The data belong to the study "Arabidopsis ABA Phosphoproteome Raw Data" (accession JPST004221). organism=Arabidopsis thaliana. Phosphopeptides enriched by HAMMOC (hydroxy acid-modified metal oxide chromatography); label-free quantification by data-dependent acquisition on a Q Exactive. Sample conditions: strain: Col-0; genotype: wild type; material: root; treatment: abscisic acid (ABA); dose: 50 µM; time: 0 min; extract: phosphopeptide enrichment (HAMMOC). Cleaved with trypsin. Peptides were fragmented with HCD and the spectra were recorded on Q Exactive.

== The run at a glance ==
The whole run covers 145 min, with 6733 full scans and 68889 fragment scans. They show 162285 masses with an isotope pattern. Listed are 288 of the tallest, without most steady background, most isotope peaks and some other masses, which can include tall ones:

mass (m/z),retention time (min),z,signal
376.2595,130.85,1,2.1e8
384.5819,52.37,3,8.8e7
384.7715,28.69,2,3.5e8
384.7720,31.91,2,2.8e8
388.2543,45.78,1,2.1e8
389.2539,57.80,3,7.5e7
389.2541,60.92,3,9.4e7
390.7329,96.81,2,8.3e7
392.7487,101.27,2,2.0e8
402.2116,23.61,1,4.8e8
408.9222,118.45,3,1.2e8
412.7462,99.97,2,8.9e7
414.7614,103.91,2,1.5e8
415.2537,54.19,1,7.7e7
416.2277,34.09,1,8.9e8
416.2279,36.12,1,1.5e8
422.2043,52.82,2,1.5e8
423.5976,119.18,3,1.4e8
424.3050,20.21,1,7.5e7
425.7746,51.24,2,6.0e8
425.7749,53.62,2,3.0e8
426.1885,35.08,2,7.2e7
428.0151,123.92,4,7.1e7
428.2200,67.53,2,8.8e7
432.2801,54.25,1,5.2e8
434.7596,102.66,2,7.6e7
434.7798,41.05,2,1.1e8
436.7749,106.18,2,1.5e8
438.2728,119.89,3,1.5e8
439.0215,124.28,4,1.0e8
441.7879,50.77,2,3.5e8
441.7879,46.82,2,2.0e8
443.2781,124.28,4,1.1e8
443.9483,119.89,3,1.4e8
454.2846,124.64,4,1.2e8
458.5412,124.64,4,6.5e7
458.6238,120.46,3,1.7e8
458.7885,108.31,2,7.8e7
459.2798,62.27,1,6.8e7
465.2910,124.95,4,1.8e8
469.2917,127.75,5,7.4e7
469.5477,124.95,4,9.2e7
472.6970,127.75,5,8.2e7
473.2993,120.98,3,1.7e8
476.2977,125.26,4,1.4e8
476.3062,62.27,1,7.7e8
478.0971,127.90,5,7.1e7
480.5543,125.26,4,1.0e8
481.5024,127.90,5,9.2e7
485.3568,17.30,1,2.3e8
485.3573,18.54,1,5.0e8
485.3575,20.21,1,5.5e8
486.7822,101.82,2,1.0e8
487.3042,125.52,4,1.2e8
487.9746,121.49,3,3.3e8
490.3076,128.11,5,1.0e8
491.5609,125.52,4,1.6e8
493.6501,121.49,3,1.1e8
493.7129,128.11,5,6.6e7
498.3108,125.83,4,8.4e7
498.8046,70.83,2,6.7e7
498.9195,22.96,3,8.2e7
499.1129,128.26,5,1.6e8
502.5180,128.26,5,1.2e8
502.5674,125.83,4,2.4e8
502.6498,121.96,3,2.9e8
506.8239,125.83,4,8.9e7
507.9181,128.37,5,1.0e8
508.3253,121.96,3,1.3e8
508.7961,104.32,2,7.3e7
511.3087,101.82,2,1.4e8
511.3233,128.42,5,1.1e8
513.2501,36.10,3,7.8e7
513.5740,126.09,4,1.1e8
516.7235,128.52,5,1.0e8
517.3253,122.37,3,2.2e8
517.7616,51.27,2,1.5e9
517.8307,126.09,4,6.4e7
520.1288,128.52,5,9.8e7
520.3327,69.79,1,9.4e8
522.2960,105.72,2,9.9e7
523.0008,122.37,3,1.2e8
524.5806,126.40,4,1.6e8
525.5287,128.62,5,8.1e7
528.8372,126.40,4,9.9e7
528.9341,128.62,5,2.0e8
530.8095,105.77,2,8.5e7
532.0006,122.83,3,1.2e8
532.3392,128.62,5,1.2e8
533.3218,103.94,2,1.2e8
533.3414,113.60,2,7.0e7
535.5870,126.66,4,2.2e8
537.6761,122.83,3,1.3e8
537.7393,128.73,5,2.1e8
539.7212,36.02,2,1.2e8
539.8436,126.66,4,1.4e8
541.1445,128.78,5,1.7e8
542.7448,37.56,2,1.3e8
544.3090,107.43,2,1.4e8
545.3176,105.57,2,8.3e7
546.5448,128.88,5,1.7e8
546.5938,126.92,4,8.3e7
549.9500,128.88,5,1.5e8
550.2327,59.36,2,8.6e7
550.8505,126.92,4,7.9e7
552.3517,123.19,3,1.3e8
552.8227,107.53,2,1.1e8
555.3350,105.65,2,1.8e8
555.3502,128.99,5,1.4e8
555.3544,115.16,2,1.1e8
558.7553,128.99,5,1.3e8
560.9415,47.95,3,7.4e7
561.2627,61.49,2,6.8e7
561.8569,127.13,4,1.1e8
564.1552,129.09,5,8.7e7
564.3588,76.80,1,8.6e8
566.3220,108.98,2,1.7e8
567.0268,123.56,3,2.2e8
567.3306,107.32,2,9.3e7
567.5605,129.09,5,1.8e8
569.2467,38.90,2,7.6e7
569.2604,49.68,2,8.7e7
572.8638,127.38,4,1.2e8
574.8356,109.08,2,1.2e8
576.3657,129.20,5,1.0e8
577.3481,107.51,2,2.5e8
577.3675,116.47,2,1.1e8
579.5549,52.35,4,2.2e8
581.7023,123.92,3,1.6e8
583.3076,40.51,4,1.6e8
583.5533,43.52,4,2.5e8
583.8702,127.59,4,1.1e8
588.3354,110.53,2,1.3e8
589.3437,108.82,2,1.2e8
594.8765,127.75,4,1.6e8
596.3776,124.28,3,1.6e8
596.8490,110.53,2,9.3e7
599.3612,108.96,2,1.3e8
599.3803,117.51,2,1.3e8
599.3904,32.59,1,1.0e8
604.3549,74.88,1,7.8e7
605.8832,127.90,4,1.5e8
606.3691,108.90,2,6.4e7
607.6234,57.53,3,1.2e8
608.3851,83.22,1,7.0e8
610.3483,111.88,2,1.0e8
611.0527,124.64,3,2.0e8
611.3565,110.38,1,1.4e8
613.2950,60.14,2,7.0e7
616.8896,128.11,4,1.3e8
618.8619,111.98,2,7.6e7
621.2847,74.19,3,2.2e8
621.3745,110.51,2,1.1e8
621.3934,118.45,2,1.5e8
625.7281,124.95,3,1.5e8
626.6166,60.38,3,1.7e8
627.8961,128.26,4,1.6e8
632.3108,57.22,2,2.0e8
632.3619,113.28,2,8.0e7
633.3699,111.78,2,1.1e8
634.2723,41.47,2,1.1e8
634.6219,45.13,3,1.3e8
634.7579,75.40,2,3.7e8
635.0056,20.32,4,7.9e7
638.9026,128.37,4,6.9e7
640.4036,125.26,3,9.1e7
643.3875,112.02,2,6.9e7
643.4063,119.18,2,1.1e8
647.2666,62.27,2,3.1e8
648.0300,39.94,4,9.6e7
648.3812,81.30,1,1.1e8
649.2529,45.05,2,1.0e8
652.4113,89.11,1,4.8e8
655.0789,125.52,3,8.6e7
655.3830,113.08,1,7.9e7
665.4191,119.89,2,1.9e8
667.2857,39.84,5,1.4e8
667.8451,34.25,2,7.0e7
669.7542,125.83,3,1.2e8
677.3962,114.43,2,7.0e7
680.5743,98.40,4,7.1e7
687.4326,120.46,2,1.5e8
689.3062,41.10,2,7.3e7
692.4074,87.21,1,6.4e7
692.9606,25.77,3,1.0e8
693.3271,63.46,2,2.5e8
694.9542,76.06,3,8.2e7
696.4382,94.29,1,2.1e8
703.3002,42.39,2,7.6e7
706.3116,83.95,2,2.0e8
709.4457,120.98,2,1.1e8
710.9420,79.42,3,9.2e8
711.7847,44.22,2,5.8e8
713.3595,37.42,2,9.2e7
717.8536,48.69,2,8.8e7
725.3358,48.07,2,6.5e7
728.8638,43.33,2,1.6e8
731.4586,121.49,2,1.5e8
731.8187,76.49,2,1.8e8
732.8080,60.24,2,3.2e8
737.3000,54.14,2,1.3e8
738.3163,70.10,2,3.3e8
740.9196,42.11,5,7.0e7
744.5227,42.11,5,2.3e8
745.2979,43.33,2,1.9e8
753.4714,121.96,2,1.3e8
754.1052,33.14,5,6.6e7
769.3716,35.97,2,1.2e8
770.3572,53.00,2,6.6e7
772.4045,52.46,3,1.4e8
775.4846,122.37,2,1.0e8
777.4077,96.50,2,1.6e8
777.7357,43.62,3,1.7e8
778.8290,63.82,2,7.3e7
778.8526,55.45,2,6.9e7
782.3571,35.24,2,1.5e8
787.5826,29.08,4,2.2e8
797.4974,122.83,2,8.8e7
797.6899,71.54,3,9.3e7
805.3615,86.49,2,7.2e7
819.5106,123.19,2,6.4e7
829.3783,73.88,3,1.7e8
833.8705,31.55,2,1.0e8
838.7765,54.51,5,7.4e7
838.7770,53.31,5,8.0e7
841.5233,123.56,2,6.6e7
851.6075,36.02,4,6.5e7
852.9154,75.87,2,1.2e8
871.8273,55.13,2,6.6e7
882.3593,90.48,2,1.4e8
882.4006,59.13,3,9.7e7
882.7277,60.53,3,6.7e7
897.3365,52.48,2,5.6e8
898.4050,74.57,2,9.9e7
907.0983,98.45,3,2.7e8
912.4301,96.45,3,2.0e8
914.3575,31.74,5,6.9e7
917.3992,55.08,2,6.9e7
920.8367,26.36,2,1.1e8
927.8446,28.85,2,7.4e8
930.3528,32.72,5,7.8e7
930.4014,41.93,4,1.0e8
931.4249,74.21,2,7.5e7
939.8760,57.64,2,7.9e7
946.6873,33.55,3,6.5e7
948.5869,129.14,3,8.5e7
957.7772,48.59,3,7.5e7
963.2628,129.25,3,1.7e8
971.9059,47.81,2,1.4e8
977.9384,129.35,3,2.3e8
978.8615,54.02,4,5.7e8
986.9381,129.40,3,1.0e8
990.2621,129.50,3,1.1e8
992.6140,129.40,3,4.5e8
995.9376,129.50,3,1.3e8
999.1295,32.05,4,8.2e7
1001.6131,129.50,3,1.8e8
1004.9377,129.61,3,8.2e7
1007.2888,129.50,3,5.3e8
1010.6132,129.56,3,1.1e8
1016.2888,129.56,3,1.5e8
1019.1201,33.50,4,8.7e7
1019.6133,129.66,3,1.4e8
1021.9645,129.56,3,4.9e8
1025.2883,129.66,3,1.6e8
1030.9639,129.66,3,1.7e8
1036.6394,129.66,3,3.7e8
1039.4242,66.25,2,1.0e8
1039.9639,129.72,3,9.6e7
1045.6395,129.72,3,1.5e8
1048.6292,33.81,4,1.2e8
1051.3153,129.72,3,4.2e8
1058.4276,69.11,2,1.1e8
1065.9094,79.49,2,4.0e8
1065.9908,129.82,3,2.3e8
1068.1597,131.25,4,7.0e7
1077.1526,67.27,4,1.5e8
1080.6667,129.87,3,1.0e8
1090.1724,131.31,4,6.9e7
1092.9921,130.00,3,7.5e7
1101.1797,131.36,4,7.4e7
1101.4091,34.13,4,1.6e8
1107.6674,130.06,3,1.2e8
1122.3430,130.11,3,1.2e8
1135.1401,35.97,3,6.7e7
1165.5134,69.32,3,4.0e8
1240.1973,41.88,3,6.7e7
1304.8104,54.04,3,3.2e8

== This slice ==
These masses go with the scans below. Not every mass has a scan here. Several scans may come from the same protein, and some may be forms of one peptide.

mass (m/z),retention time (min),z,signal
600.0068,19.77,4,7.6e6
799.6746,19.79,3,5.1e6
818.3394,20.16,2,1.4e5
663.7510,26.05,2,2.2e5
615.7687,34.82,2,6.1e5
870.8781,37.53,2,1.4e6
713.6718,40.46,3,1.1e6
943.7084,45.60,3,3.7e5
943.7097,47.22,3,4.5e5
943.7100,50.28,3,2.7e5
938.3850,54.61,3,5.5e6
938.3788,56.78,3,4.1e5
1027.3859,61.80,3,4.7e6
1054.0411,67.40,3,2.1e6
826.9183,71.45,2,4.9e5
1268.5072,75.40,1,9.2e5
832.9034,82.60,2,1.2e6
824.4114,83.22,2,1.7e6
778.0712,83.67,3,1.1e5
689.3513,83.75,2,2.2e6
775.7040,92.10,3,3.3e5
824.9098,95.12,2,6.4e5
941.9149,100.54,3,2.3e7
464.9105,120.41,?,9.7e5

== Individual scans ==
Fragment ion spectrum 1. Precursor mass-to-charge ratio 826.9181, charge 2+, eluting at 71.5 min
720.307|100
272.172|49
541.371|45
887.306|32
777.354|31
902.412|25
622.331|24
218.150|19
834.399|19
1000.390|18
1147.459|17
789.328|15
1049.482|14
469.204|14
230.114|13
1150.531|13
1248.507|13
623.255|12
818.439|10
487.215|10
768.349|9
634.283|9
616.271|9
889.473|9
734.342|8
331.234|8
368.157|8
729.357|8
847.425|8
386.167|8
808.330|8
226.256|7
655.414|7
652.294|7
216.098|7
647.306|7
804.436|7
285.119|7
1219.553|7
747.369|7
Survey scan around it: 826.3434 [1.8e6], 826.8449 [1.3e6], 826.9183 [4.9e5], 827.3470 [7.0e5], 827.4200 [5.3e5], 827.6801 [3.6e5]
Peak assignments: [(218.15, "y(2) +AK"), (331.23, "y(3) +I"), (541.37, "y(5) +PI"), (655.41, "y(6) +N"), (647.31, "b(5)"), (734.34, "b(6) +S"), (847.43, "b(7) +I")]
Assignment: M[Oxidation]KELESIC[Trioxidation]NPIIAK (highly likely, 90%)

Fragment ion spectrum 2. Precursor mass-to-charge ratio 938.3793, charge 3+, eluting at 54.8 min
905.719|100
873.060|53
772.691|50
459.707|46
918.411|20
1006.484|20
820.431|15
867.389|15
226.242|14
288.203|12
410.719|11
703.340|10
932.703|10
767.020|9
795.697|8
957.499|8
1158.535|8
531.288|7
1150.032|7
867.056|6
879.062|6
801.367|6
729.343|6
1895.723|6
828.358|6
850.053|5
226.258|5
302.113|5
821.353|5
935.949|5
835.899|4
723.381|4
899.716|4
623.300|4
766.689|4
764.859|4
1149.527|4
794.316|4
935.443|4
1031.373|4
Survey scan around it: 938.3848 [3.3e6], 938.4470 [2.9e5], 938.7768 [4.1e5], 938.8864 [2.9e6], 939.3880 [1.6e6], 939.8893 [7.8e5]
Peak assignments: [(821.35, "y(9)"), (918.41, "y(10) +P"), (459.71, "y(10)^2+"), (794.32, "b(8)"), (1895.72, "b(21)"), (723.38, "y(9)-H3PO4"), (820.43, "y(10)-H3PO4"), (410.72, "y(10)-H3PO4^2+"), (905.72, "parent-H3PO4^3+"), (932.70, "parent-NH3^3+")]
Assignment: MYQGAGGEAGGPGASGMDDDAPPAS[Phospho]GGAGPK (about even, 60%)

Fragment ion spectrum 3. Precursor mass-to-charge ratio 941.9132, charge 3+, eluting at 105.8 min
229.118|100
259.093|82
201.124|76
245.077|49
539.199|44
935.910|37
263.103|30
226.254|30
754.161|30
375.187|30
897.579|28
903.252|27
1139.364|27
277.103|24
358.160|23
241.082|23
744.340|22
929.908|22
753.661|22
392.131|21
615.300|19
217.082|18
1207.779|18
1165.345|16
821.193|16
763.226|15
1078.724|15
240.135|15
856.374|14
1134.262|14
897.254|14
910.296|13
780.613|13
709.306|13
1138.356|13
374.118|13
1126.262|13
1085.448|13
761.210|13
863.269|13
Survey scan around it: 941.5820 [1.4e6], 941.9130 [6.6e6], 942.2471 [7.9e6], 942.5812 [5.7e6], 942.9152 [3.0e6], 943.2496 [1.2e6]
Peak assignments: no ion series assigned
Assignment: no reliable match

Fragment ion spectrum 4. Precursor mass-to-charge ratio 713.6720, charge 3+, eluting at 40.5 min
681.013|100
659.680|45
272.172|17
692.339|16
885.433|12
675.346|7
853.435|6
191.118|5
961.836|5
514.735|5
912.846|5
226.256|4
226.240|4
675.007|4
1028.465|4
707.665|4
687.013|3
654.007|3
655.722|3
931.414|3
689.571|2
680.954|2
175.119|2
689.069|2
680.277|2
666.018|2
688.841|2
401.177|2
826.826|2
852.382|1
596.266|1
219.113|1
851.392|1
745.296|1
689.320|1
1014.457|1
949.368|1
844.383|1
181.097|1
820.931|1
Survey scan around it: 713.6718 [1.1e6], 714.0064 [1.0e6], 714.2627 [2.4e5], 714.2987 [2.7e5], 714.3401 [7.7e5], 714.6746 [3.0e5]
Peak assignments: [(175.12, "y(1) +R"), (272.17, "y(2) +P"), (401.18, "b(3) +RDE"), (692.34, "b(13)^2+"), (820.93, "y(16)-H3PO4^2+"), (885.43, "b(17)-H3PO4^2+"), (681.01, "parent-H3PO4^3+"), (707.67, "parent-H2O^3+")]
Assignment: RDELRPVNASTGSAM[Oxidation]VS[Phospho]PR (about even, 50%); else RDELRPVNASTGS[Phospho]AM[Oxidation]VSPR (less likely, 5%)
Localization is not certain.

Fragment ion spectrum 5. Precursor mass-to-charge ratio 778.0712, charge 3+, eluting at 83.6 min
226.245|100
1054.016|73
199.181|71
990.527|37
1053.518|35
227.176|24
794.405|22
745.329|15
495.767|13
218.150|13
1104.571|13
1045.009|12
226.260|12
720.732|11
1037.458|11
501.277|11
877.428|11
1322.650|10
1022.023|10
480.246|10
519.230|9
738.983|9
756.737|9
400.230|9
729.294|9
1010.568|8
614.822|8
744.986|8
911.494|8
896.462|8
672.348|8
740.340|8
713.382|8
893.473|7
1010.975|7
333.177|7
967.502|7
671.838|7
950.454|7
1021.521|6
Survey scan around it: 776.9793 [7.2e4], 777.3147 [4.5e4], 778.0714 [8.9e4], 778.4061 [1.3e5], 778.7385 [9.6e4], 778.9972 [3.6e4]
Peak assignments: [(218.15, "y(2) +AK"), (333.18, "y(3) +D"), (480.25, "y(4) +F"), (794.41, "y(7) +NTV"), (893.47, "y(8) +V"), (990.53, "y(9) +P"), (495.77, "y(9)^2+"), (1104.57, "y(10) +N"), (1322.65, "y(12) +AM[Oxidation]"), (896.46, "y(16)^2+"), (967.50, "y(18)^2+ +AA"), (1053.52, "y(20)^2+ +GD"), (227.18, "b(2) +LI"), (911.49, "b(9)"), (1010.57, "b(10) +V"), (614.82, "b(12)^2+ +AM[Oxidation]"), (671.84, "b(13)^2+ +N"), (1021.52, "y(20)-CH4SO^2+"), (1045.01, "y(20)-NH3^2+"), (199.18, "a(2)"), (756.74, "parent-CH4SO^3+"), (1022.02, "y(20)-CH4SO^2+ iso1"), (1054.02, "y(20)^2+ iso1")]
Assignment: LIGDAAKNQVAM[Oxidation]NPVNTVFDAK (almost certain, 99%)

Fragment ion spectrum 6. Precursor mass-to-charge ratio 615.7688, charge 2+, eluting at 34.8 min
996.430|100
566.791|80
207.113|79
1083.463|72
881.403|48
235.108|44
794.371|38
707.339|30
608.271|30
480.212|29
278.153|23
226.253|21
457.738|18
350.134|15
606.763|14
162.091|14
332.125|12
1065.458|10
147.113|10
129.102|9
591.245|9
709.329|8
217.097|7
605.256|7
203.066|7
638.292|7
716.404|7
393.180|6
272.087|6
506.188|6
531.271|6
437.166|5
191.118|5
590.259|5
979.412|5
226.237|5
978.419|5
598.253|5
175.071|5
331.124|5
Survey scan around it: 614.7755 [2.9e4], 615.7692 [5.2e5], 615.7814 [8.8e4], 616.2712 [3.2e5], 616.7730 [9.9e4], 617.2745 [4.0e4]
Peak assignments: [(147.11, "y(1) +K"), (278.15, "y(2) +M"), (393.18, "y(3) +D"), (480.21, "y(4) +S"), (608.27, "y(5) +Q"), (707.34, "y(6) +V"), (794.37, "y(7) +S"), (881.40, "y(8) +S"), (996.43, "y(9) +D"), (1083.46, "y(10) +S"), (235.11, "b(2) +FS"), (350.13, "b(3) +D"), (437.17, "b(4) +S"), (129.10, "y(1)-H2O"), (590.26, "y(5)-H2O"), (591.25, "y(5)-NH3"), (978.42, "y(9)-H2O"), (979.41, "y(9)-NH3"), (1065.46, "y(10)-H2O"), (217.10, "b(2)-H2O"), (332.13, "b(3)-H2O"), (506.19, "b(5)-H2O"), (605.26, "b(6)-H2O"), (207.11, "a(2)"), (606.76, "parent-H2O^2+"), (175.07, "int. SS"), (203.07, "int. SD"), (331.12, "int. QSD")]
Assignment: FSDSSVQSDMK (almost certain, 99%)

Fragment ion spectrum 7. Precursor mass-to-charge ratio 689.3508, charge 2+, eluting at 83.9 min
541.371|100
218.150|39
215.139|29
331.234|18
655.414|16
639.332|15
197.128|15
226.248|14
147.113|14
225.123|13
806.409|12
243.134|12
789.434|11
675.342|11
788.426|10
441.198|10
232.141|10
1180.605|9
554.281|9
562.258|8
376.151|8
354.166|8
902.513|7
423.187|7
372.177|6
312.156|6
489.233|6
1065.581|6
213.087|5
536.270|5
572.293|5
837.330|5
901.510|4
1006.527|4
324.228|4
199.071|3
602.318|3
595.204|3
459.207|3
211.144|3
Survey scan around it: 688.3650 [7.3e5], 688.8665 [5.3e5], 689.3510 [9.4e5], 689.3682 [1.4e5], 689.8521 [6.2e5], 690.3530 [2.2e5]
Relative to scan 1, the neutral mass is about 275.13 Da lighter. Shared peaks include that scan's y(2), y(3), y(5) and y(6). Shifted by that mass: that scan's b(5) to 372.18 (b(3) here), b(6) to 459.21 (b(4) here), b(7) to 572.29 (b(5) here).
Peak assignments: [(147.11, "y(1) +K"), (218.15, "y(2) +A"), (331.23, "y(3) +I"), (541.37, "y(5) +PI"), (655.41, "y(6) +N"), (806.41, "y(7) +C[Trioxidation]"), (1006.53, "y(9) +SI"), (243.13, "b(2) +EL"), (372.18, "b(3) +E"), (459.21, "b(4) +S"), (572.29, "b(5) +I"), (837.33, "b(7) +C[Trioxidation]N"), (225.12, "b(2)-H2O"), (354.17, "b(3)-H2O"), (441.20, "b(4)-H2O"), (554.28, "b(5)-H2O"), (215.14, "a(2)"), (211.14, "int. PI"), (324.23, "int. PII")]
Assignment: ELESIC[Trioxidation]NPIIAK (highly likely, 90%)

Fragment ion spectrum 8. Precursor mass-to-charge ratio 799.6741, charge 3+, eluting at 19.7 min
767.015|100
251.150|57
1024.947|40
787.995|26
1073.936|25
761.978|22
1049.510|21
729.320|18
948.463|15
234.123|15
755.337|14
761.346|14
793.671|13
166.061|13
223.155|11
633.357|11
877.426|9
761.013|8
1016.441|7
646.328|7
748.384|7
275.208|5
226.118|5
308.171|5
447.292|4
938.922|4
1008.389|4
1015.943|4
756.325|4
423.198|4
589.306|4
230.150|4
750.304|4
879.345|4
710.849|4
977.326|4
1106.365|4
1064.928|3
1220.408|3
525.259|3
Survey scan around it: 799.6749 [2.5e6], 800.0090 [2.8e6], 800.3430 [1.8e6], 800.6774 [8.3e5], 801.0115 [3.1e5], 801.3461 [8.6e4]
Peak assignments: [(275.21, "y(2) +KK"), (447.29, "y(4) +AT"), (633.36, "y(6) +GE"), (748.38, "y(7) +D"), (877.43, "y(8) +E"), (948.46, "y(9) +A"), (1049.51, "y(10) +T"), (525.26, "y(10)^2+"), (589.31, "y(11)^2+ +K"), (646.33, "y(12)^2+ +N"), (710.85, "y(13)^2+ +E"), (1073.94, "y(19)^2+"), (761.98, "y(20)^3+ +H"), (251.15, "b(2) +LH"), (308.17, "b(3) +G"), (423.20, "b(4) +D"), (977.33, "b(8)"), (1106.37, "b(9) +E"), (1220.41, "b(10) +N"), (938.92, "y(17)-H3PO4^2+"), (1024.95, "y(19)-H3PO4^2+"), (1064.93, "y(19)-H2O^2+"), (750.30, "b(7)-H3PO4"), (879.35, "b(8)-H3PO4"), (1008.39, "b(9)-H3PO4"), (223.16, "a(2)"), (767.02, "parent-H3PO4^3+"), (793.67, "parent-H2O^3+"), (230.15, "int. KT")]
Assignment: LHGDES[Phospho]EEENKTAEDGEATKK (almost certain, 99%)

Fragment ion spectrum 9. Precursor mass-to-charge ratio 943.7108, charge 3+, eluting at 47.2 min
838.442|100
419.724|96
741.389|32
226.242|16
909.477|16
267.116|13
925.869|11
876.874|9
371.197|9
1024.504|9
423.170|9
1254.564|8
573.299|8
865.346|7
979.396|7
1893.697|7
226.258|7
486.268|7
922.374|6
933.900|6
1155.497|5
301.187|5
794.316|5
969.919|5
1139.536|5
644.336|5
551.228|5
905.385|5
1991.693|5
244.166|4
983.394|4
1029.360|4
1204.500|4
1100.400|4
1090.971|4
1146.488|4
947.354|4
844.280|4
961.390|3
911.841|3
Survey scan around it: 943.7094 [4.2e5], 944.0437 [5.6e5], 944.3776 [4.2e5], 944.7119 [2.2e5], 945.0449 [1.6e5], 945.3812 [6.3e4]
Peak assignments: [(244.17, "y(2) +PK"), (301.19, "y(3) +G"), (486.27, "y(6) +GGA"), (573.30, "y(7) +S"), (644.34, "y(8) +A"), (741.39, "y(9) +P"), (371.20, "y(9)^2+"), (838.44, "y(10) +P"), (419.72, "y(10)^2+"), (909.48, "y(11) +A"), (1024.50, "y(12) +D"), (1139.54, "y(13) +D"), (1254.56, "y(14) +D"), (925.87, "y(20)^2+"), (423.17, "b(3) +MYQ"), (551.23, "b(5) +GA"), (794.32, "b(8) +GGE"), (865.35, "b(9) +A"), (922.37, "b(10) +G"), (979.40, "b(11) +G"), (1204.50, "b(14) +PGA"), (1991.69, "b(21)"), (876.87, "y(20)-H3PO4^2+"), (905.39, "y(21)-H3PO4^2+"), (933.90, "y(22)-H3PO4^2+"), (1090.97, "y(26)-H3PO4^2+"), (961.39, "b(11)-H2O"), (1893.70, "b(21)-H3PO4"), (267.12, "a(2)")]
Assignment: MYQGAGGEAGGPGAS[Phospho]GM[Oxidation]DDDAPPASGGAGPK (almost certain, 99%)

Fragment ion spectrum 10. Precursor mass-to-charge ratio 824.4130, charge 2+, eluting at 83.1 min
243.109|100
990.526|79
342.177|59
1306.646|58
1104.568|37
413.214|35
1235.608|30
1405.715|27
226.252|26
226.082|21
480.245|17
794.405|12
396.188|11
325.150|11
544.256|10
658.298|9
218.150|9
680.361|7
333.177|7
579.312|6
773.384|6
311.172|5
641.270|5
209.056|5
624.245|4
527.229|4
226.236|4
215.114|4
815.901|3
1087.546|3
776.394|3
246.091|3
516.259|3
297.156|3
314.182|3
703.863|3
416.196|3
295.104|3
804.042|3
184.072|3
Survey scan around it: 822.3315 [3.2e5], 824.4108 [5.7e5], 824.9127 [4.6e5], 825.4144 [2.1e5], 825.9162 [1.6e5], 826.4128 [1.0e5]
Against scan 5, the neutral mass is about 684.38 Da lighter. Shared peaks include scan 5's y(2), y(3), y(4), y(7), y(9) and y(10).
Peak assignments: [(218.15, "y(2) +AK"), (333.18, "y(3) +D"), (480.25, "y(4) +F"), (579.31, "y(5) +V"), (680.36, "y(6) +T"), (794.41, "y(7) +N"), (990.53, "y(9) +PV"), (1104.57, "y(10) +N"), (1235.61, "y(11) +M"), (1306.65, "y(12) +A"), (1405.72, "y(13) +V"), (243.11, "b(2) +NQ"), (342.18, "b(3) +V"), (413.21, "b(4) +A"), (544.26, "b(5) +M"), (658.30, "b(6) +N"), (776.39, "y(7)-H2O"), (1087.55, "y(10)-NH3"), (226.08, "b(2)-NH3"), (325.15, "b(3)-NH3"), (396.19, "b(4)-NH3"), (527.23, "b(5)-NH3"), (641.27, "b(6)-NH3"), (215.11, "a(2)"), (314.18, "a(3)"), (516.26, "a(5)"), (815.90, "parent-NH3^2+"), (246.09, "int. MN"), (311.17, "int. NPV"), (416.20, "int. VAMN")]
Assignment: NQVAMNPVNTVFDAK (almost certain, 99%)

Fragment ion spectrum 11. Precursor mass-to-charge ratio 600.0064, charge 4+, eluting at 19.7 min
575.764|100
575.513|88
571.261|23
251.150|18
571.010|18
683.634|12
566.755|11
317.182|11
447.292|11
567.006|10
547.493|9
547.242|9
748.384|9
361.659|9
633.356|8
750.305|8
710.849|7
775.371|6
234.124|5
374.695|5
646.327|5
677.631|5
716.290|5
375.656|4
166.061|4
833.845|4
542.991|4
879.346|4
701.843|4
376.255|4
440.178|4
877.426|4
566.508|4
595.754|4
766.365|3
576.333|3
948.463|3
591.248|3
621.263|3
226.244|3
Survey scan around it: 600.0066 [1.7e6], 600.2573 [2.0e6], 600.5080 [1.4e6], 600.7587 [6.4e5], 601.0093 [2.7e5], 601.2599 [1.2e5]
Same neutral mass as scan 8, in a different charge state and at about the same time. Shared peaks include scan 8's b(2), y(4), y(6), y(7), y(8), y(9), y(12)^2+ and y(13)^2+.
Peak assignments: [(376.26, "y(3) +TKK"), (447.29, "y(4) +A"), (576.33, "y(5) +E"), (633.36, "y(6) +G"), (317.18, "y(6)^2+"), (748.38, "y(7) +D"), (374.70, "y(7)^2+"), (877.43, "y(8) +E"), (948.46, "y(9) +A"), (646.33, "y(12)^2+ +NKT"), (710.85, "y(13)^2+ +E"), (775.37, "y(14)^2+ +E"), (716.29, "y(19)^3+"), (251.15, "b(2) +LH"), (701.84, "y(13)-H2O^2+"), (766.37, "y(14)-H2O^2+"), (621.26, "b(6)-H3PO4"), (750.31, "b(7)-H3PO4"), (375.66, "b(7)-H3PO4^2+"), (879.35, "b(8)-H3PO4"), (440.18, "b(8)-H3PO4^2+"), (833.85, "b(15)-H3PO4^2+"), (575.51, "parent-H3PO4^4+"), (595.75, "parent-NH3^4+"), (575.76, "parent-H3PO4^4+ iso1")]
Assignment: LHGDES[Phospho]EEENKTAEDGEATKK (almost certain, 99%)

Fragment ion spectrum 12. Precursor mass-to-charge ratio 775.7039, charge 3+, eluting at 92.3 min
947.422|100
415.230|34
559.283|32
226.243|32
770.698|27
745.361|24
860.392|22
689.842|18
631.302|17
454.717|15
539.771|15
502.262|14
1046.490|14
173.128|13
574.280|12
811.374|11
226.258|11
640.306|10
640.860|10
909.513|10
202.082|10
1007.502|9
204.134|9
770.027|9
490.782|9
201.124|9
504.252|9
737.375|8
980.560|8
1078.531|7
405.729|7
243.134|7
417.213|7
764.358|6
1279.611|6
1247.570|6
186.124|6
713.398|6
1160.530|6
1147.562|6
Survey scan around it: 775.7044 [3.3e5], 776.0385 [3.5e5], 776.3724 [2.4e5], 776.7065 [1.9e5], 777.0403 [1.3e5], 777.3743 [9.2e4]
Peak assignments: [(204.13, "y(2) +GK"), (415.23, "y(4) +PN"), (502.26, "y(5) +S"), (559.28, "y(6) +G"), (745.36, "y(7) +W"), (860.39, "y(8) +D"), (947.42, "y(9) +S"), (1046.49, "y(10) +V"), (1160.53, "y(11) +N"), (1247.57, "y(12) +S"), (201.12, "b(2) +SL"), (811.37, "b(7)"), (454.72, "b(8)^2+ +P"), (1007.50, "b(9) +V"), (504.25, "b(9)^2+"), (1078.53, "b(10) +A"), (539.77, "b(10)^2+"), (1279.61, "b(12) +SN"), (640.31, "b(12)^2+"), (689.84, "b(13)^2+ +V"), (186.12, "y(2)-H2O"), (417.21, "b(4)-H3PO4"), (713.40, "b(7)-H3PO4"), (405.73, "b(8)-H3PO4^2+"), (909.51, "b(9)-H3PO4"), (980.56, "b(10)-H3PO4"), (490.78, "b(10)-H3PO4^2+"), (1147.56, "b(11)-H2O"), (574.28, "b(11)-H2O^2+"), (631.30, "b(12)-H2O^2+"), (640.86, "b(13)-H3PO4^2+"), (173.13, "a(2)"), (770.03, "parent-NH3^3+"), (202.08, "int. SN")]
Assignment: SLS[Phospho]FKPAPVASNVSDWGSPNGK (highly likely, 95%)

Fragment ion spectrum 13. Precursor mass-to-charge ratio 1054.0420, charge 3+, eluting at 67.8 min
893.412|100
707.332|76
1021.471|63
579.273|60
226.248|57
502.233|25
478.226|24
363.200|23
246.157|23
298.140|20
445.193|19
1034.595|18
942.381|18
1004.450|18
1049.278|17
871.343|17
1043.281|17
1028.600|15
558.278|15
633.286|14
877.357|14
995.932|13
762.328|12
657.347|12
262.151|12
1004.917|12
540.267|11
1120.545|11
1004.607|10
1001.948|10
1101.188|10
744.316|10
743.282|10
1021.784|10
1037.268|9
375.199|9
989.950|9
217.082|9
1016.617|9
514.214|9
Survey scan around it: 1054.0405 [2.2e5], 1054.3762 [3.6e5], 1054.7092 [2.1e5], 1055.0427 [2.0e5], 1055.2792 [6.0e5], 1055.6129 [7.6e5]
Peak assignments: [(262.15, "y(2) +SR"), (363.20, "y(3) +T"), (478.23, "y(4) +D"), (579.27, "y(5) +T"), (707.33, "y(6) +Q"), (893.41, "y(7) +W"), (1021.47, "y(8) +Q"), (1120.55, "y(9) +V"), (1004.45, "y(8)-NH3"), (502.23, "y(8)-H2O^2+"), (514.21, "b(5)-H3PO4"), (743.28, "b(7)-H3PO4"), (871.34, "b(8)-H3PO4"), (942.38, "b(9)-H3PO4"), (217.08, "int. TD"), (445.19, "int. LSDE")]
Assignment: S[Phospho]LSDENDQADS[Phospho]EEDDDDVQWQTDTSR (about even, 60%); else SLS[Phospho]DENDQADS[Phospho]EEDDDDVQWQTDTSR (less likely, 30%)
Localization is not certain.

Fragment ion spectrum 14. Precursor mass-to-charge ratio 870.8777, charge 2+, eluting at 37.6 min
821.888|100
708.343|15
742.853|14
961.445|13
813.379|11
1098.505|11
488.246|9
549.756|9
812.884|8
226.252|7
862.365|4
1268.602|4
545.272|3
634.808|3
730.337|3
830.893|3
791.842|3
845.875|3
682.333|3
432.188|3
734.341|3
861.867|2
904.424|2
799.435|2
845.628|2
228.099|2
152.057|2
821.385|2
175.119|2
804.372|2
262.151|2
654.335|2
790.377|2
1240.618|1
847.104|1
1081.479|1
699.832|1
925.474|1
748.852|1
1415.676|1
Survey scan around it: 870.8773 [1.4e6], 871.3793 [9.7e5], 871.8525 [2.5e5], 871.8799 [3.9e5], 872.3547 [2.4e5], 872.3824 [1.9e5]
Peak assignments: [(175.12, "y(1) +R"), (262.15, "y(2) +S"), (790.38, "y(7)"), (904.42, "y(8) +N"), (961.45, "y(9) +G"), (1098.51, "y(10) +H"), (549.76, "y(10)^2+"), (1268.60, "y(12) +GI"), (634.81, "y(12)^2+"), (1415.68, "y(13) +F"), (708.34, "y(13)^2+"), (791.84, "y(14)^2+ +S[Phospho]"), (699.83, "y(13)-NH3^2+"), (742.85, "y(14)-H3PO4^2+"), (228.10, "b(3)-H3PO4"), (432.19, "b(5)-H3PO4"), (545.27, "b(6)-H3PO4"), (682.33, "b(7)-H3PO4"), (1081.48, "b(11)-H3PO4"), (821.89, "parent-H3PO4^2+"), (861.87, "parent-H2O^2+"), (862.37, "parent-NH3^2+")]
Assignment: SAS[Phospho]FGIHGNNNNSVSR (almost certain, 98%)

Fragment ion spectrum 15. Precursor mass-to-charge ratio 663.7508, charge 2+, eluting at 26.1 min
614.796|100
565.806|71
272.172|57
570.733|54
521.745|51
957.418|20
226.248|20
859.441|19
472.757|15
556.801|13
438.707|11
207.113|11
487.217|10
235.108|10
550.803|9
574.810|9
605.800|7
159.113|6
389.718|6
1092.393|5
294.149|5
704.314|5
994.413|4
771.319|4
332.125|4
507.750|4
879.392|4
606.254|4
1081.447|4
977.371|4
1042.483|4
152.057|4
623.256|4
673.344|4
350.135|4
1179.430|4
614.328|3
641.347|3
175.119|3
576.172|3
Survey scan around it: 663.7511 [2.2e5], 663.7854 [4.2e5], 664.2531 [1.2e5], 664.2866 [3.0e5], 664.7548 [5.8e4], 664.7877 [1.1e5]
Relative to scan 6, the neutral mass is about 95.96 Da heavier. Recurring here: that scan's b(2) and b(3). Moved by the same mass: scan 6's y(4) to 576.17, y(8) to 977.37, y(9) to 1092.39, y(10) to 1179.43.
Peak assignments: [(294.15, "y(2) +M[Oxidation]K"), (576.17, "y(4) +S[Phospho]D"), (977.37, "y(8)"), (1092.39, "y(9) +D"), (1179.43, "y(10) +S"), (235.11, "b(2) +FS"), (350.14, "b(3) +D"), (623.26, "b(6) +SSV"), (606.25, "y(5)-H3PO4"), (879.39, "y(8)-H3PO4"), (994.41, "y(9)-H3PO4"), (1081.45, "y(10)-H3PO4"), (332.13, "b(3)-H2O"), (207.11, "a(2)")]
Assignment: FSDSSVQS[Phospho]DM[Oxidation]K (highly likely, 85%)

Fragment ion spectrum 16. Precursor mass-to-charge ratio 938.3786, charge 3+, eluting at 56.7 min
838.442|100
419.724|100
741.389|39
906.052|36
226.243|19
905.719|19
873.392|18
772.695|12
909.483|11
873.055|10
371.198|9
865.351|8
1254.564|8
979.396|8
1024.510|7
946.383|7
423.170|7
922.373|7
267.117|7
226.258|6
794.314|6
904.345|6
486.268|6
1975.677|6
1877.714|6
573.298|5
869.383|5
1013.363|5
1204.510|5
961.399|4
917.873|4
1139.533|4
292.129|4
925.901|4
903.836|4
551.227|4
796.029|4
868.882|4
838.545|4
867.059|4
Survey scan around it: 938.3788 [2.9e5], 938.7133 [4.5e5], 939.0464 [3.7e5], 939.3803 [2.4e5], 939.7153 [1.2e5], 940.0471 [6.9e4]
Against scan 9, this peptide measures about 16.00 Da lighter. Shared peaks include scan 9's y(9), y(9)^2+, y(10), y(10)^2+, y(11), y(12), y(13) and y(14). Moved by the same mass, divided by the ion's charge: scan 9's b(21) to 1975.68, y(20)^2+ to 917.87.
Peak assignments: [(486.27, "y(6)"), (573.30, "y(7) +S"), (741.39, "y(9) +PA"), (371.20, "y(9)^2+"), (838.44, "y(10) +P"), (419.72, "y(10)^2+"), (909.48, "y(11) +A"), (1024.51, "y(12) +D"), (1139.53, "y(13) +D"), (1254.56, "y(14) +D"), (917.87, "y(20)^2+"), (946.38, "y(21)^2+ +G"), (423.17, "b(3) +MYQ"), (551.23, "b(5) +GA"), (794.31, "b(8) +GGE"), (865.35, "b(9) +A"), (922.37, "b(10) +G"), (979.40, "b(11) +G"), (1204.51, "b(14) +PGA"), (1975.68, "b(21)"), (868.88, "y(20)-H3PO4^2+"), (925.90, "y(22)-H3PO4^2+"), (1877.71, "b(21)-H3PO4"), (267.12, "a(2)"), (905.72, "parent-H3PO4^3+"), (292.13, "int. YQ"), (869.38, "y(20)-H3PO4^2+ iso1"), (906.05, "parent-H3PO4^3+ iso1")]
Assignment: MYQGAGGEAGGPGAS[Phospho]GMDDDAPPASGGAGPK (almost certain, 99%)

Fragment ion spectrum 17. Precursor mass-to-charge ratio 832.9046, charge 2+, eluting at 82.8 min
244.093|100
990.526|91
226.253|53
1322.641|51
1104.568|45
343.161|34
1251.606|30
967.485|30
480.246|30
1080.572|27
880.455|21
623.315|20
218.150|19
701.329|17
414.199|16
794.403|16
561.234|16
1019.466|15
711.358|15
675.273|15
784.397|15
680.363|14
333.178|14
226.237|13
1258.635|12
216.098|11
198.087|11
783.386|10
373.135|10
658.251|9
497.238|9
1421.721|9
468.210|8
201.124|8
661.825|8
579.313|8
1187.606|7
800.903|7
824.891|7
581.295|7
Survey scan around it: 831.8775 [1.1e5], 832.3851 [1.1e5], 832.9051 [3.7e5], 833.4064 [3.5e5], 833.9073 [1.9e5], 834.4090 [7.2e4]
Compared with scan 10, this peptide measures about 16.98 Da heavier. The peaks in common include scan 10's y(2), y(3), y(4), y(5), y(6), y(7), y(9) and y(10). Moved by the same mass: scan 10's b(5) to 561.23, b(6) to 675.27.
Peak assignments: [(218.15, "y(2) +AK"), (333.18, "y(3) +D"), (480.25, "y(4) +F"), (579.31, "y(5) +V"), (680.36, "y(6) +T"), (794.40, "y(7) +N"), (990.53, "y(9) +PV"), (1104.57, "y(10) +N"), (1251.61, "y(11) +M[Oxidation]"), (1322.64, "y(12) +A"), (661.83, "y(12)^2+"), (1421.72, "y(13) +V"), (711.36, "y(13)^2+"), (244.09, "b(2) +N[Deamidated]Q"), (343.16, "b(3) +V"), (414.20, "b(4) +A"), (561.23, "b(5) +M[Oxidation]"), (675.27, "b(6) +N"), (201.12, "y(2)-NH3"), (1187.61, "y(11)-CH4SO"), (1258.64, "y(12)-CH4SO"), (497.24, "b(5)-CH4SO"), (658.25, "b(6)-NH3"), (216.10, "a(2)"), (800.90, "parent-CH4SO^2+")]
Assignment: N[Deamidated]QVAM[Oxidation]NPVNTVFDAK (highly likely, 90%); else NQ[Deamidated]VAM[Oxidation]NPVNTVFDAK (less likely, 5%)
Localization is not certain.

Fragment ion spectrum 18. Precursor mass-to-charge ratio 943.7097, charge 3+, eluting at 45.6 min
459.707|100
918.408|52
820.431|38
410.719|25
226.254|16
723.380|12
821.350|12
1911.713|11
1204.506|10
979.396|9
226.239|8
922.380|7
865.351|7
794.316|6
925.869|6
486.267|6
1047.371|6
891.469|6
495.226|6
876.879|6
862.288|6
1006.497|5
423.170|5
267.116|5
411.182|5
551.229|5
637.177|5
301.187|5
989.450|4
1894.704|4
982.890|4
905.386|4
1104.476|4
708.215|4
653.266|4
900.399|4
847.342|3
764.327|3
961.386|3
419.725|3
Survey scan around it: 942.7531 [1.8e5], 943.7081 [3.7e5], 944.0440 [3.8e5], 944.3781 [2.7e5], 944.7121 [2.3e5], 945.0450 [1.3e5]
Same precursor as scan 9, but 2 min earlier. A modification may sit on another residue here, which would move the fragments between the two sites. Recurring here: scan 9's b(8), b(9), b(10), b(11), b(14), y(3), y(6) and y(20)^2+.
Peak assignments: [(301.19, "y(3) +GPK"), (486.27, "y(6) +GGA"), (653.27, "y(7) +S[Phospho]"), (821.35, "y(9) +PA"), (411.18, "y(9)^2+"), (918.41, "y(10) +P"), (459.71, "y(10)^2+"), (989.45, "y(11) +A"), (495.23, "y(11)^2+"), (1104.48, "y(12) +D"), (925.87, "y(20)^2+"), (982.89, "y(22)^2+ +GG"), (423.17, "b(3) +MYQ"), (551.23, "b(5) +GA"), (794.32, "b(8) +GGE"), (865.35, "b(9) +A"), (922.38, "b(10) +G"), (979.40, "b(11) +G"), (1204.51, "b(14) +PGA"), (1911.71, "b(21)"), (723.38, "y(9)-H3PO4"), (820.43, "y(10)-H3PO4"), (900.40, "y(10)-H2O"), (410.72, "y(10)-H3PO4^2+"), (891.47, "y(11)-H3PO4"), (1006.50, "y(12)-H3PO4"), (764.33, "y(17)-H3PO4^2+"), (876.88, "y(20)-H3PO4^2+"), (905.39, "y(21)-H3PO4^2+"), (847.34, "b(9)-H2O"), (961.39, "b(11)-H2O"), (1894.70, "b(21)-NH3"), (267.12, "a(2)")]
Assignment: MYQGAGGEAGGPGASGM[Oxidation]DDDAPPAS[Phospho]GGAGPK (highly likely, 90%)

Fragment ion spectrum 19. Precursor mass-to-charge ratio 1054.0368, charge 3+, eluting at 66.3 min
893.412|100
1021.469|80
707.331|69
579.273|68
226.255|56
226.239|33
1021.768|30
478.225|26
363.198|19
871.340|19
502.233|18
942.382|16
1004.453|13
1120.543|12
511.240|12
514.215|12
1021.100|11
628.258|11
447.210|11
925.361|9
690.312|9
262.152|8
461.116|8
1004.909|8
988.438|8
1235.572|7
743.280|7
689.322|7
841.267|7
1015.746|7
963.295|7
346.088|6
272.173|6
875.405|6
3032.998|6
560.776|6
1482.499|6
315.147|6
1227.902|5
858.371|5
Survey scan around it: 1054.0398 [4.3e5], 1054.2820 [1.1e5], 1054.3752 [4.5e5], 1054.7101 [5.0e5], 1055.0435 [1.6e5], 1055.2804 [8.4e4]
Peak assignments: [(262.15, "y(2) +SR"), (363.20, "y(3) +T"), (478.23, "y(4) +D"), (579.27, "y(5) +T"), (707.33, "y(6) +Q"), (893.41, "y(7) +W"), (447.21, "y(7)^2+"), (1021.47, "y(8) +Q"), (511.24, "y(8)^2+"), (1120.54, "y(9) +V"), (560.78, "y(9)^2+"), (1235.57, "y(10) +D"), (841.27, "b(7)"), (689.32, "y(6)-H2O"), (690.31, "y(6)-NH3"), (875.41, "y(7)-H2O"), (1004.45, "y(8)-NH3"), (502.23, "y(8)-H2O^2+"), (514.22, "b(5)-H3PO4"), (628.26, "b(6)-H3PO4"), (743.28, "b(7)-H3PO4"), (871.34, "b(8)-H3PO4"), (942.38, "b(9)-H3PO4"), (1482.50, "b(13)-H3PO4"), (315.15, "int. QW"), (346.09, "int. DDD"), (461.12, "int. DDDD")]
Assignment: SLS[Phospho]DENDQADS[Phospho]EEDDDDVQWQTDTSR (about even, 55%); else S[Phospho]LSDENDQADS[Phospho]EEDDDDVQWQTDTSR (about even, 45%)
Localization is not certain.

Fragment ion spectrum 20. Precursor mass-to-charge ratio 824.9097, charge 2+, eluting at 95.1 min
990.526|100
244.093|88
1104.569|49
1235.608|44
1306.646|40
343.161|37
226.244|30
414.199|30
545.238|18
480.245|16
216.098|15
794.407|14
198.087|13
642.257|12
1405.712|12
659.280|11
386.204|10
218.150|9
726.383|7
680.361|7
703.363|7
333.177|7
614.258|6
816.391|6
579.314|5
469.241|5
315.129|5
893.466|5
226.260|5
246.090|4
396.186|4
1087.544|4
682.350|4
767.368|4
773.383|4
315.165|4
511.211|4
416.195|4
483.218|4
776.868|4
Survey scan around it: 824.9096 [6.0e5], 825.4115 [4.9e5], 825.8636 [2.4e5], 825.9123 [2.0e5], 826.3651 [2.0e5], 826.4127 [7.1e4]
Relative to scan 10, the neutral mass is about 0.99 Da heavier. Recurring here: scan 10's y(5), y(6), y(7), y(9), y(10), y(11), y(12) and y(13). Shifted by that mass: scan 10's b(3) to 343.16, b(4) to 414.20, b(5) to 545.24, b(6) to 659.28.
Peak assignments: [(218.15, "y(2) +AK"), (333.18, "y(3) +D"), (480.25, "y(4) +F"), (579.31, "y(5) +V"), (680.36, "y(6) +T"), (794.41, "y(7) +N"), (893.47, "y(8) +V"), (990.53, "y(9) +P"), (1104.57, "y(10) +N"), (1235.61, "y(11) +M"), (1306.65, "y(12) +A"), (1405.71, "y(13) +V"), (703.36, "y(13)^2+"), (244.09, "b(2) +N[Deamidated]Q"), (343.16, "b(3) +V"), (414.20, "b(4) +A"), (545.24, "b(5) +M"), (659.28, "b(6) +N"), (1087.54, "y(10)-NH3"), (396.19, "b(4)-H2O"), (642.26, "b(6)-NH3"), (216.10, "a(2)"), (315.17, "a(3)"), (386.20, "a(4)"), (816.39, "parent-NH3^2+"), (246.09, "int. MN"), (416.20, "int. VAMN")]
Assignment: N[Deamidated]QVAMNPVNTVFDAK (highly likely, 90%); else NQ[Deamidated]VAMNPVNTVFDAK (less likely, 5%)
Localization is not certain.

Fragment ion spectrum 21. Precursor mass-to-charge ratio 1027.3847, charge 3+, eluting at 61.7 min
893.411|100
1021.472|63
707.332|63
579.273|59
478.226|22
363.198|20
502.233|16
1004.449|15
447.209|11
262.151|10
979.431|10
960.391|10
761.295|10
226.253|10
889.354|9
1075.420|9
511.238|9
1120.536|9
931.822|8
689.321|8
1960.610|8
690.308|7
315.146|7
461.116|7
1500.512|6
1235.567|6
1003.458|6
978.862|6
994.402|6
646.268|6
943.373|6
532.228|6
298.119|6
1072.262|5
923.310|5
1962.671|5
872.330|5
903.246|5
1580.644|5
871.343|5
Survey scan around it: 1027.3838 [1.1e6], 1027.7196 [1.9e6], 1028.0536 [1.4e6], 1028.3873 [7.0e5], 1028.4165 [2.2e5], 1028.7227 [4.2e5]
Peak assignments: [(262.15, "y(2) +SR"), (363.20, "y(3) +T"), (478.23, "y(4) +D"), (579.27, "y(5) +T"), (707.33, "y(6) +Q"), (893.41, "y(7) +W"), (447.21, "y(7)^2+"), (1021.47, "y(8) +Q"), (511.24, "y(8)^2+"), (1120.54, "y(9) +V"), (1235.57, "y(10) +D"), (1580.64, "y(13) +DDD"), (532.23, "b(5)"), (646.27, "b(6) +N"), (761.30, "b(7) +D"), (889.35, "b(8) +Q"), (960.39, "b(9) +A"), (1075.42, "b(10) +D"), (1500.51, "b(13) +S[Phospho]EE"), (1960.61, "b(17)"), (689.32, "y(6)-H2O"), (690.31, "y(6)-NH3"), (1003.46, "y(8)-H2O"), (1004.45, "y(8)-NH3"), (502.23, "y(8)-H2O^2+"), (871.34, "b(8)-H2O"), (872.33, "b(8)-NH3"), (943.37, "b(9)-NH3"), (315.15, "int. QW"), (461.12, "int. DDDD")]
Assignment: SLSDENDQADS[Phospho]EEDDDDVQWQTDTSR (almost certain, 99%)

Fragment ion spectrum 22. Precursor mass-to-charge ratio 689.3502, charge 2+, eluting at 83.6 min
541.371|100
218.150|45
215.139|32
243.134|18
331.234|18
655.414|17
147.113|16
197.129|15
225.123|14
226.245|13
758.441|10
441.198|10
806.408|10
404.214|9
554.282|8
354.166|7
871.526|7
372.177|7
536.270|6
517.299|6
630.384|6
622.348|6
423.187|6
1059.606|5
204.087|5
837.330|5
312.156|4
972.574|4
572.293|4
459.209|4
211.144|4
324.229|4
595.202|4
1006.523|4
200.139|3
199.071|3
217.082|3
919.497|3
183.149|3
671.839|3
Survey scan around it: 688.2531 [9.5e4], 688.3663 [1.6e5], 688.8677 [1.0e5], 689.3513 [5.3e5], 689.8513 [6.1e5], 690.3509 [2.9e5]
The same precursor as scan 7 and at about the same time. The peaks in common include that scan's b(7), y(1), y(2), y(3), y(5), y(6), y(7) and y(9).
Peak assignments: [(147.11, "y(1) +K"), (218.15, "y(2) +A"), (331.23, "y(3) +I"), (541.37, "y(5) +PI"), (655.41, "y(6) +N"), (806.41, "y(7) +C[Trioxidation]"), (919.50, "y(8) +I"), (1006.52, "y(9) +S"), (243.13, "b(2) +EL"), (372.18, "b(3) +E"), (459.21, "b(4) +S"), (572.29, "b(5) +I"), (837.33, "b(7) +C[Trioxidation]N"), (200.14, "y(2)-H2O"), (225.12, "b(2)-H2O"), (354.17, "b(3)-H2O"), (441.20, "b(4)-H2O"), (554.28, "b(5)-H2O"), (215.14, "a(2)"), (183.15, "int. PI-CO"), (199.07, "int. ES-H2O"), (211.14, "int. PI"), (217.08, "int. ES"), (324.23, "int. PII")]
Assignment: ELESIC[Trioxidation]NPIIAK (highly likely, 90%)

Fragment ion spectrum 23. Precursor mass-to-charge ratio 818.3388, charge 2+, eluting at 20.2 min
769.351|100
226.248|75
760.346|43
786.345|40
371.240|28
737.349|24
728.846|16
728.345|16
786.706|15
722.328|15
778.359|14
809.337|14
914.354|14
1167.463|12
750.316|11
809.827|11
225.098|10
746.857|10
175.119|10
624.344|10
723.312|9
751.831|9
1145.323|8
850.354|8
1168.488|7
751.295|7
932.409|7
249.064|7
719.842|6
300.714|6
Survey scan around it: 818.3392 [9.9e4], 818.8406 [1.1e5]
Peak assignments: [(175.12, "y(1) +R"), (371.24, "y(3) +PV"), (722.33, "y(6) +PSS[Phospho]"), (225.10, "b(2) +HS"), (751.30, "b(6)"), (914.35, "b(7) +Y"), (624.34, "y(6)-H3PO4"), (850.35, "b(7)-CH4SO"), (1167.46, "b(10)-H3PO4"), (769.35, "parent-H3PO4^2+"), (786.35, "parent-CH4SO^2+"), (809.34, "parent-H2O^2+"), (809.83, "parent-NH3^2+")]
Assignment: HSQM[Oxidation]NHYPSS[Phospho]PVR (more likely than not, 80%); else HSQM[Oxidation]NHYPS[Phospho]SPVR (less likely, 10%)
Localization is not certain.

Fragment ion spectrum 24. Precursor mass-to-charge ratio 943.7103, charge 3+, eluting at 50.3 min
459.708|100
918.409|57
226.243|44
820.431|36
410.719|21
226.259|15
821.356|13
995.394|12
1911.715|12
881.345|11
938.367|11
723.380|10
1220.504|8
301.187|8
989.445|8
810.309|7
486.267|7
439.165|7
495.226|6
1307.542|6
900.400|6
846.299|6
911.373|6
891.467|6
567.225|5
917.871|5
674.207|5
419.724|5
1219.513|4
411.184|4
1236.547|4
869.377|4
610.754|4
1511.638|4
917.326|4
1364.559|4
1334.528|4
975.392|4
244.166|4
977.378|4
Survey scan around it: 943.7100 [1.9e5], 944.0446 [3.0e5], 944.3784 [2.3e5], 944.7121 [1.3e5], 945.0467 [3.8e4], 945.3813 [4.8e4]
The same precursor as scan 9, but 3 min later. A modification may sit on another residue here, which would move the fragments between the two sites. Shared peaks include scan 9's y(2), y(3) and y(6).
Peak assignments: [(244.17, "y(2) +PK"), (301.19, "y(3) +G"), (486.27, "y(6) +GGA"), (821.36, "y(9) +PAS[Phospho]"), (411.18, "y(9)^2+"), (918.41, "y(10) +P"), (459.71, "y(10)^2+"), (989.45, "y(11) +A"), (495.23, "y(11)^2+"), (1219.51, "y(13) +DD"), (1334.53, "y(14) +D"), (917.87, "y(20)^2+"), (439.17, "b(3) +M[Oxidation]YQ"), (567.23, "b(5) +GA"), (810.31, "b(8) +GGE"), (881.35, "b(9) +A"), (938.37, "b(10) +G"), (995.39, "b(11) +G"), (1220.50, "b(14) +PGA"), (1307.54, "b(15) +S"), (1364.56, "b(16) +G"), (1911.72, "b(21)"), (723.38, "y(9)-H3PO4"), (820.43, "y(10)-H3PO4"), (900.40, "y(10)-H2O"), (410.72, "y(10)-H3PO4^2+"), (891.47, "y(11)-H3PO4"), (1236.55, "y(14)-H3PO4"), (1511.64, "y(17)-H3PO4"), (977.38, "b(11)-H2O")]
Assignment: M[Oxidation]YQGAGGEAGGPGASGMDDDAPPAS[Phospho]GGAGPK (almost certain, 99%)

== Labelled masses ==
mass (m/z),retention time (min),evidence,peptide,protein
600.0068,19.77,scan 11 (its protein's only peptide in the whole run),LHGDES[Phospho]EEENKTAEDGEATKK,EDA7 (rests on one peptide)
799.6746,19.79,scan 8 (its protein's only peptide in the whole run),LHGDES[Phospho]EEENKTAEDGEATKK,EDA7 (rests on one peptide)
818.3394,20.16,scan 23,HSQM[Oxidation]NHYPSS[Phospho]PVR (site uncertain),At2g40140
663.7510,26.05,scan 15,FSDSSVQS[Phospho]DM[Oxidation]K,HSP70-1
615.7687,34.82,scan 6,FSDSSVQSDMK,HSP70-1
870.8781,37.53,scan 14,SAS[Phospho]FGIHGNNNNSVSR,At2g40140
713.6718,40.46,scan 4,RDELRPVNASTGSAM[Oxidation]VS[Phospho]PR (only a guess),"At2g40140, if the peptide is right"
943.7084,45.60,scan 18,MYQGAGGEAGGPGASGM[Oxidation]DDDAPPAS[Phospho]GGAGPK,HSP70-1
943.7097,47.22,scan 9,MYQGAGGEAGGPGAS[Phospho]GM[Oxidation]DDDAPPASGGAGPK,HSP70-1
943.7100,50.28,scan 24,M[Oxidation]YQGAGGEAGGPGASGMDDDAPPAS[Phospho]GGAGPK,HSP70-1
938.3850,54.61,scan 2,MYQGAGGEAGGPGASGMDDDAPPAS[Phospho]GGAGPK (uncertain),"HSP70-1, if the peptide is right"
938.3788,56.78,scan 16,MYQGAGGEAGGPGAS[Phospho]GMDDDAPPASGGAGPK,HSP70-1
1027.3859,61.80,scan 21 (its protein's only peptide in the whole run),SLSDENDQADS[Phospho]EEDDDDVQWQTDTSR,At1g36730 (rests on one peptide)
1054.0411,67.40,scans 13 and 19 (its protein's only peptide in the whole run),S[Phospho]LSDENDQADS[Phospho]EEDDDDVQWQTDTSR (site uncertain),At1g36730 (rests on one peptide)
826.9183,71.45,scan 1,M[Oxidation]KELESIC[Trioxidation]NPIIAK,HSP70-1 (or a close relative)
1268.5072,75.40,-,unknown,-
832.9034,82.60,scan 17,N[Deamidated]QVAM[Oxidation]NPVNTVFDAK (site uncertain),HSP70-1 (or a close relative)
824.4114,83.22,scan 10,NQVAMNPVNTVFDAK,HSP70-1 (or a close relative)
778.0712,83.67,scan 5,LIGDAAKNQVAM[Oxidation]NPVNTVFDAK,HSP70-1 (or a close relative)
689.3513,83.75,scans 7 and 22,ELESIC[Trioxidation]NPIIAK,HSP70-1 (or a close relative)
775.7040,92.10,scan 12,SLS[Phospho]FKPAPVASNVSDWGSPNGK,At2g40140
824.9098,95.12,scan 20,N[Deamidated]QVAMNPVNTVFDAK (site uncertain),HSP70-1 (or a close relative)
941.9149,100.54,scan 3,unknown,-
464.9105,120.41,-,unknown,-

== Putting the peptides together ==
- Scans 1, 5, 6, 7, 9, 10, 15, 16, 17, 18, 20, 22 and 24: 6 peptides of Heat shock 70 kDa protein 1 (HSP70-1, P22953). These scans cover residues 53-74, 81-91 and 602-646 of its 651 residues. 4 of the peptides could also come from a close relative. Scan 2 may belong here too.
- Scans 12, 14 and 23: 3 peptides of Zinc finger CCCH domain-containing protein 29 (At2g40140, Q9XEE6). These scans cover residues 442-454, 483-504 and 520-535 of its 597 residues. Scan 4 may belong here too.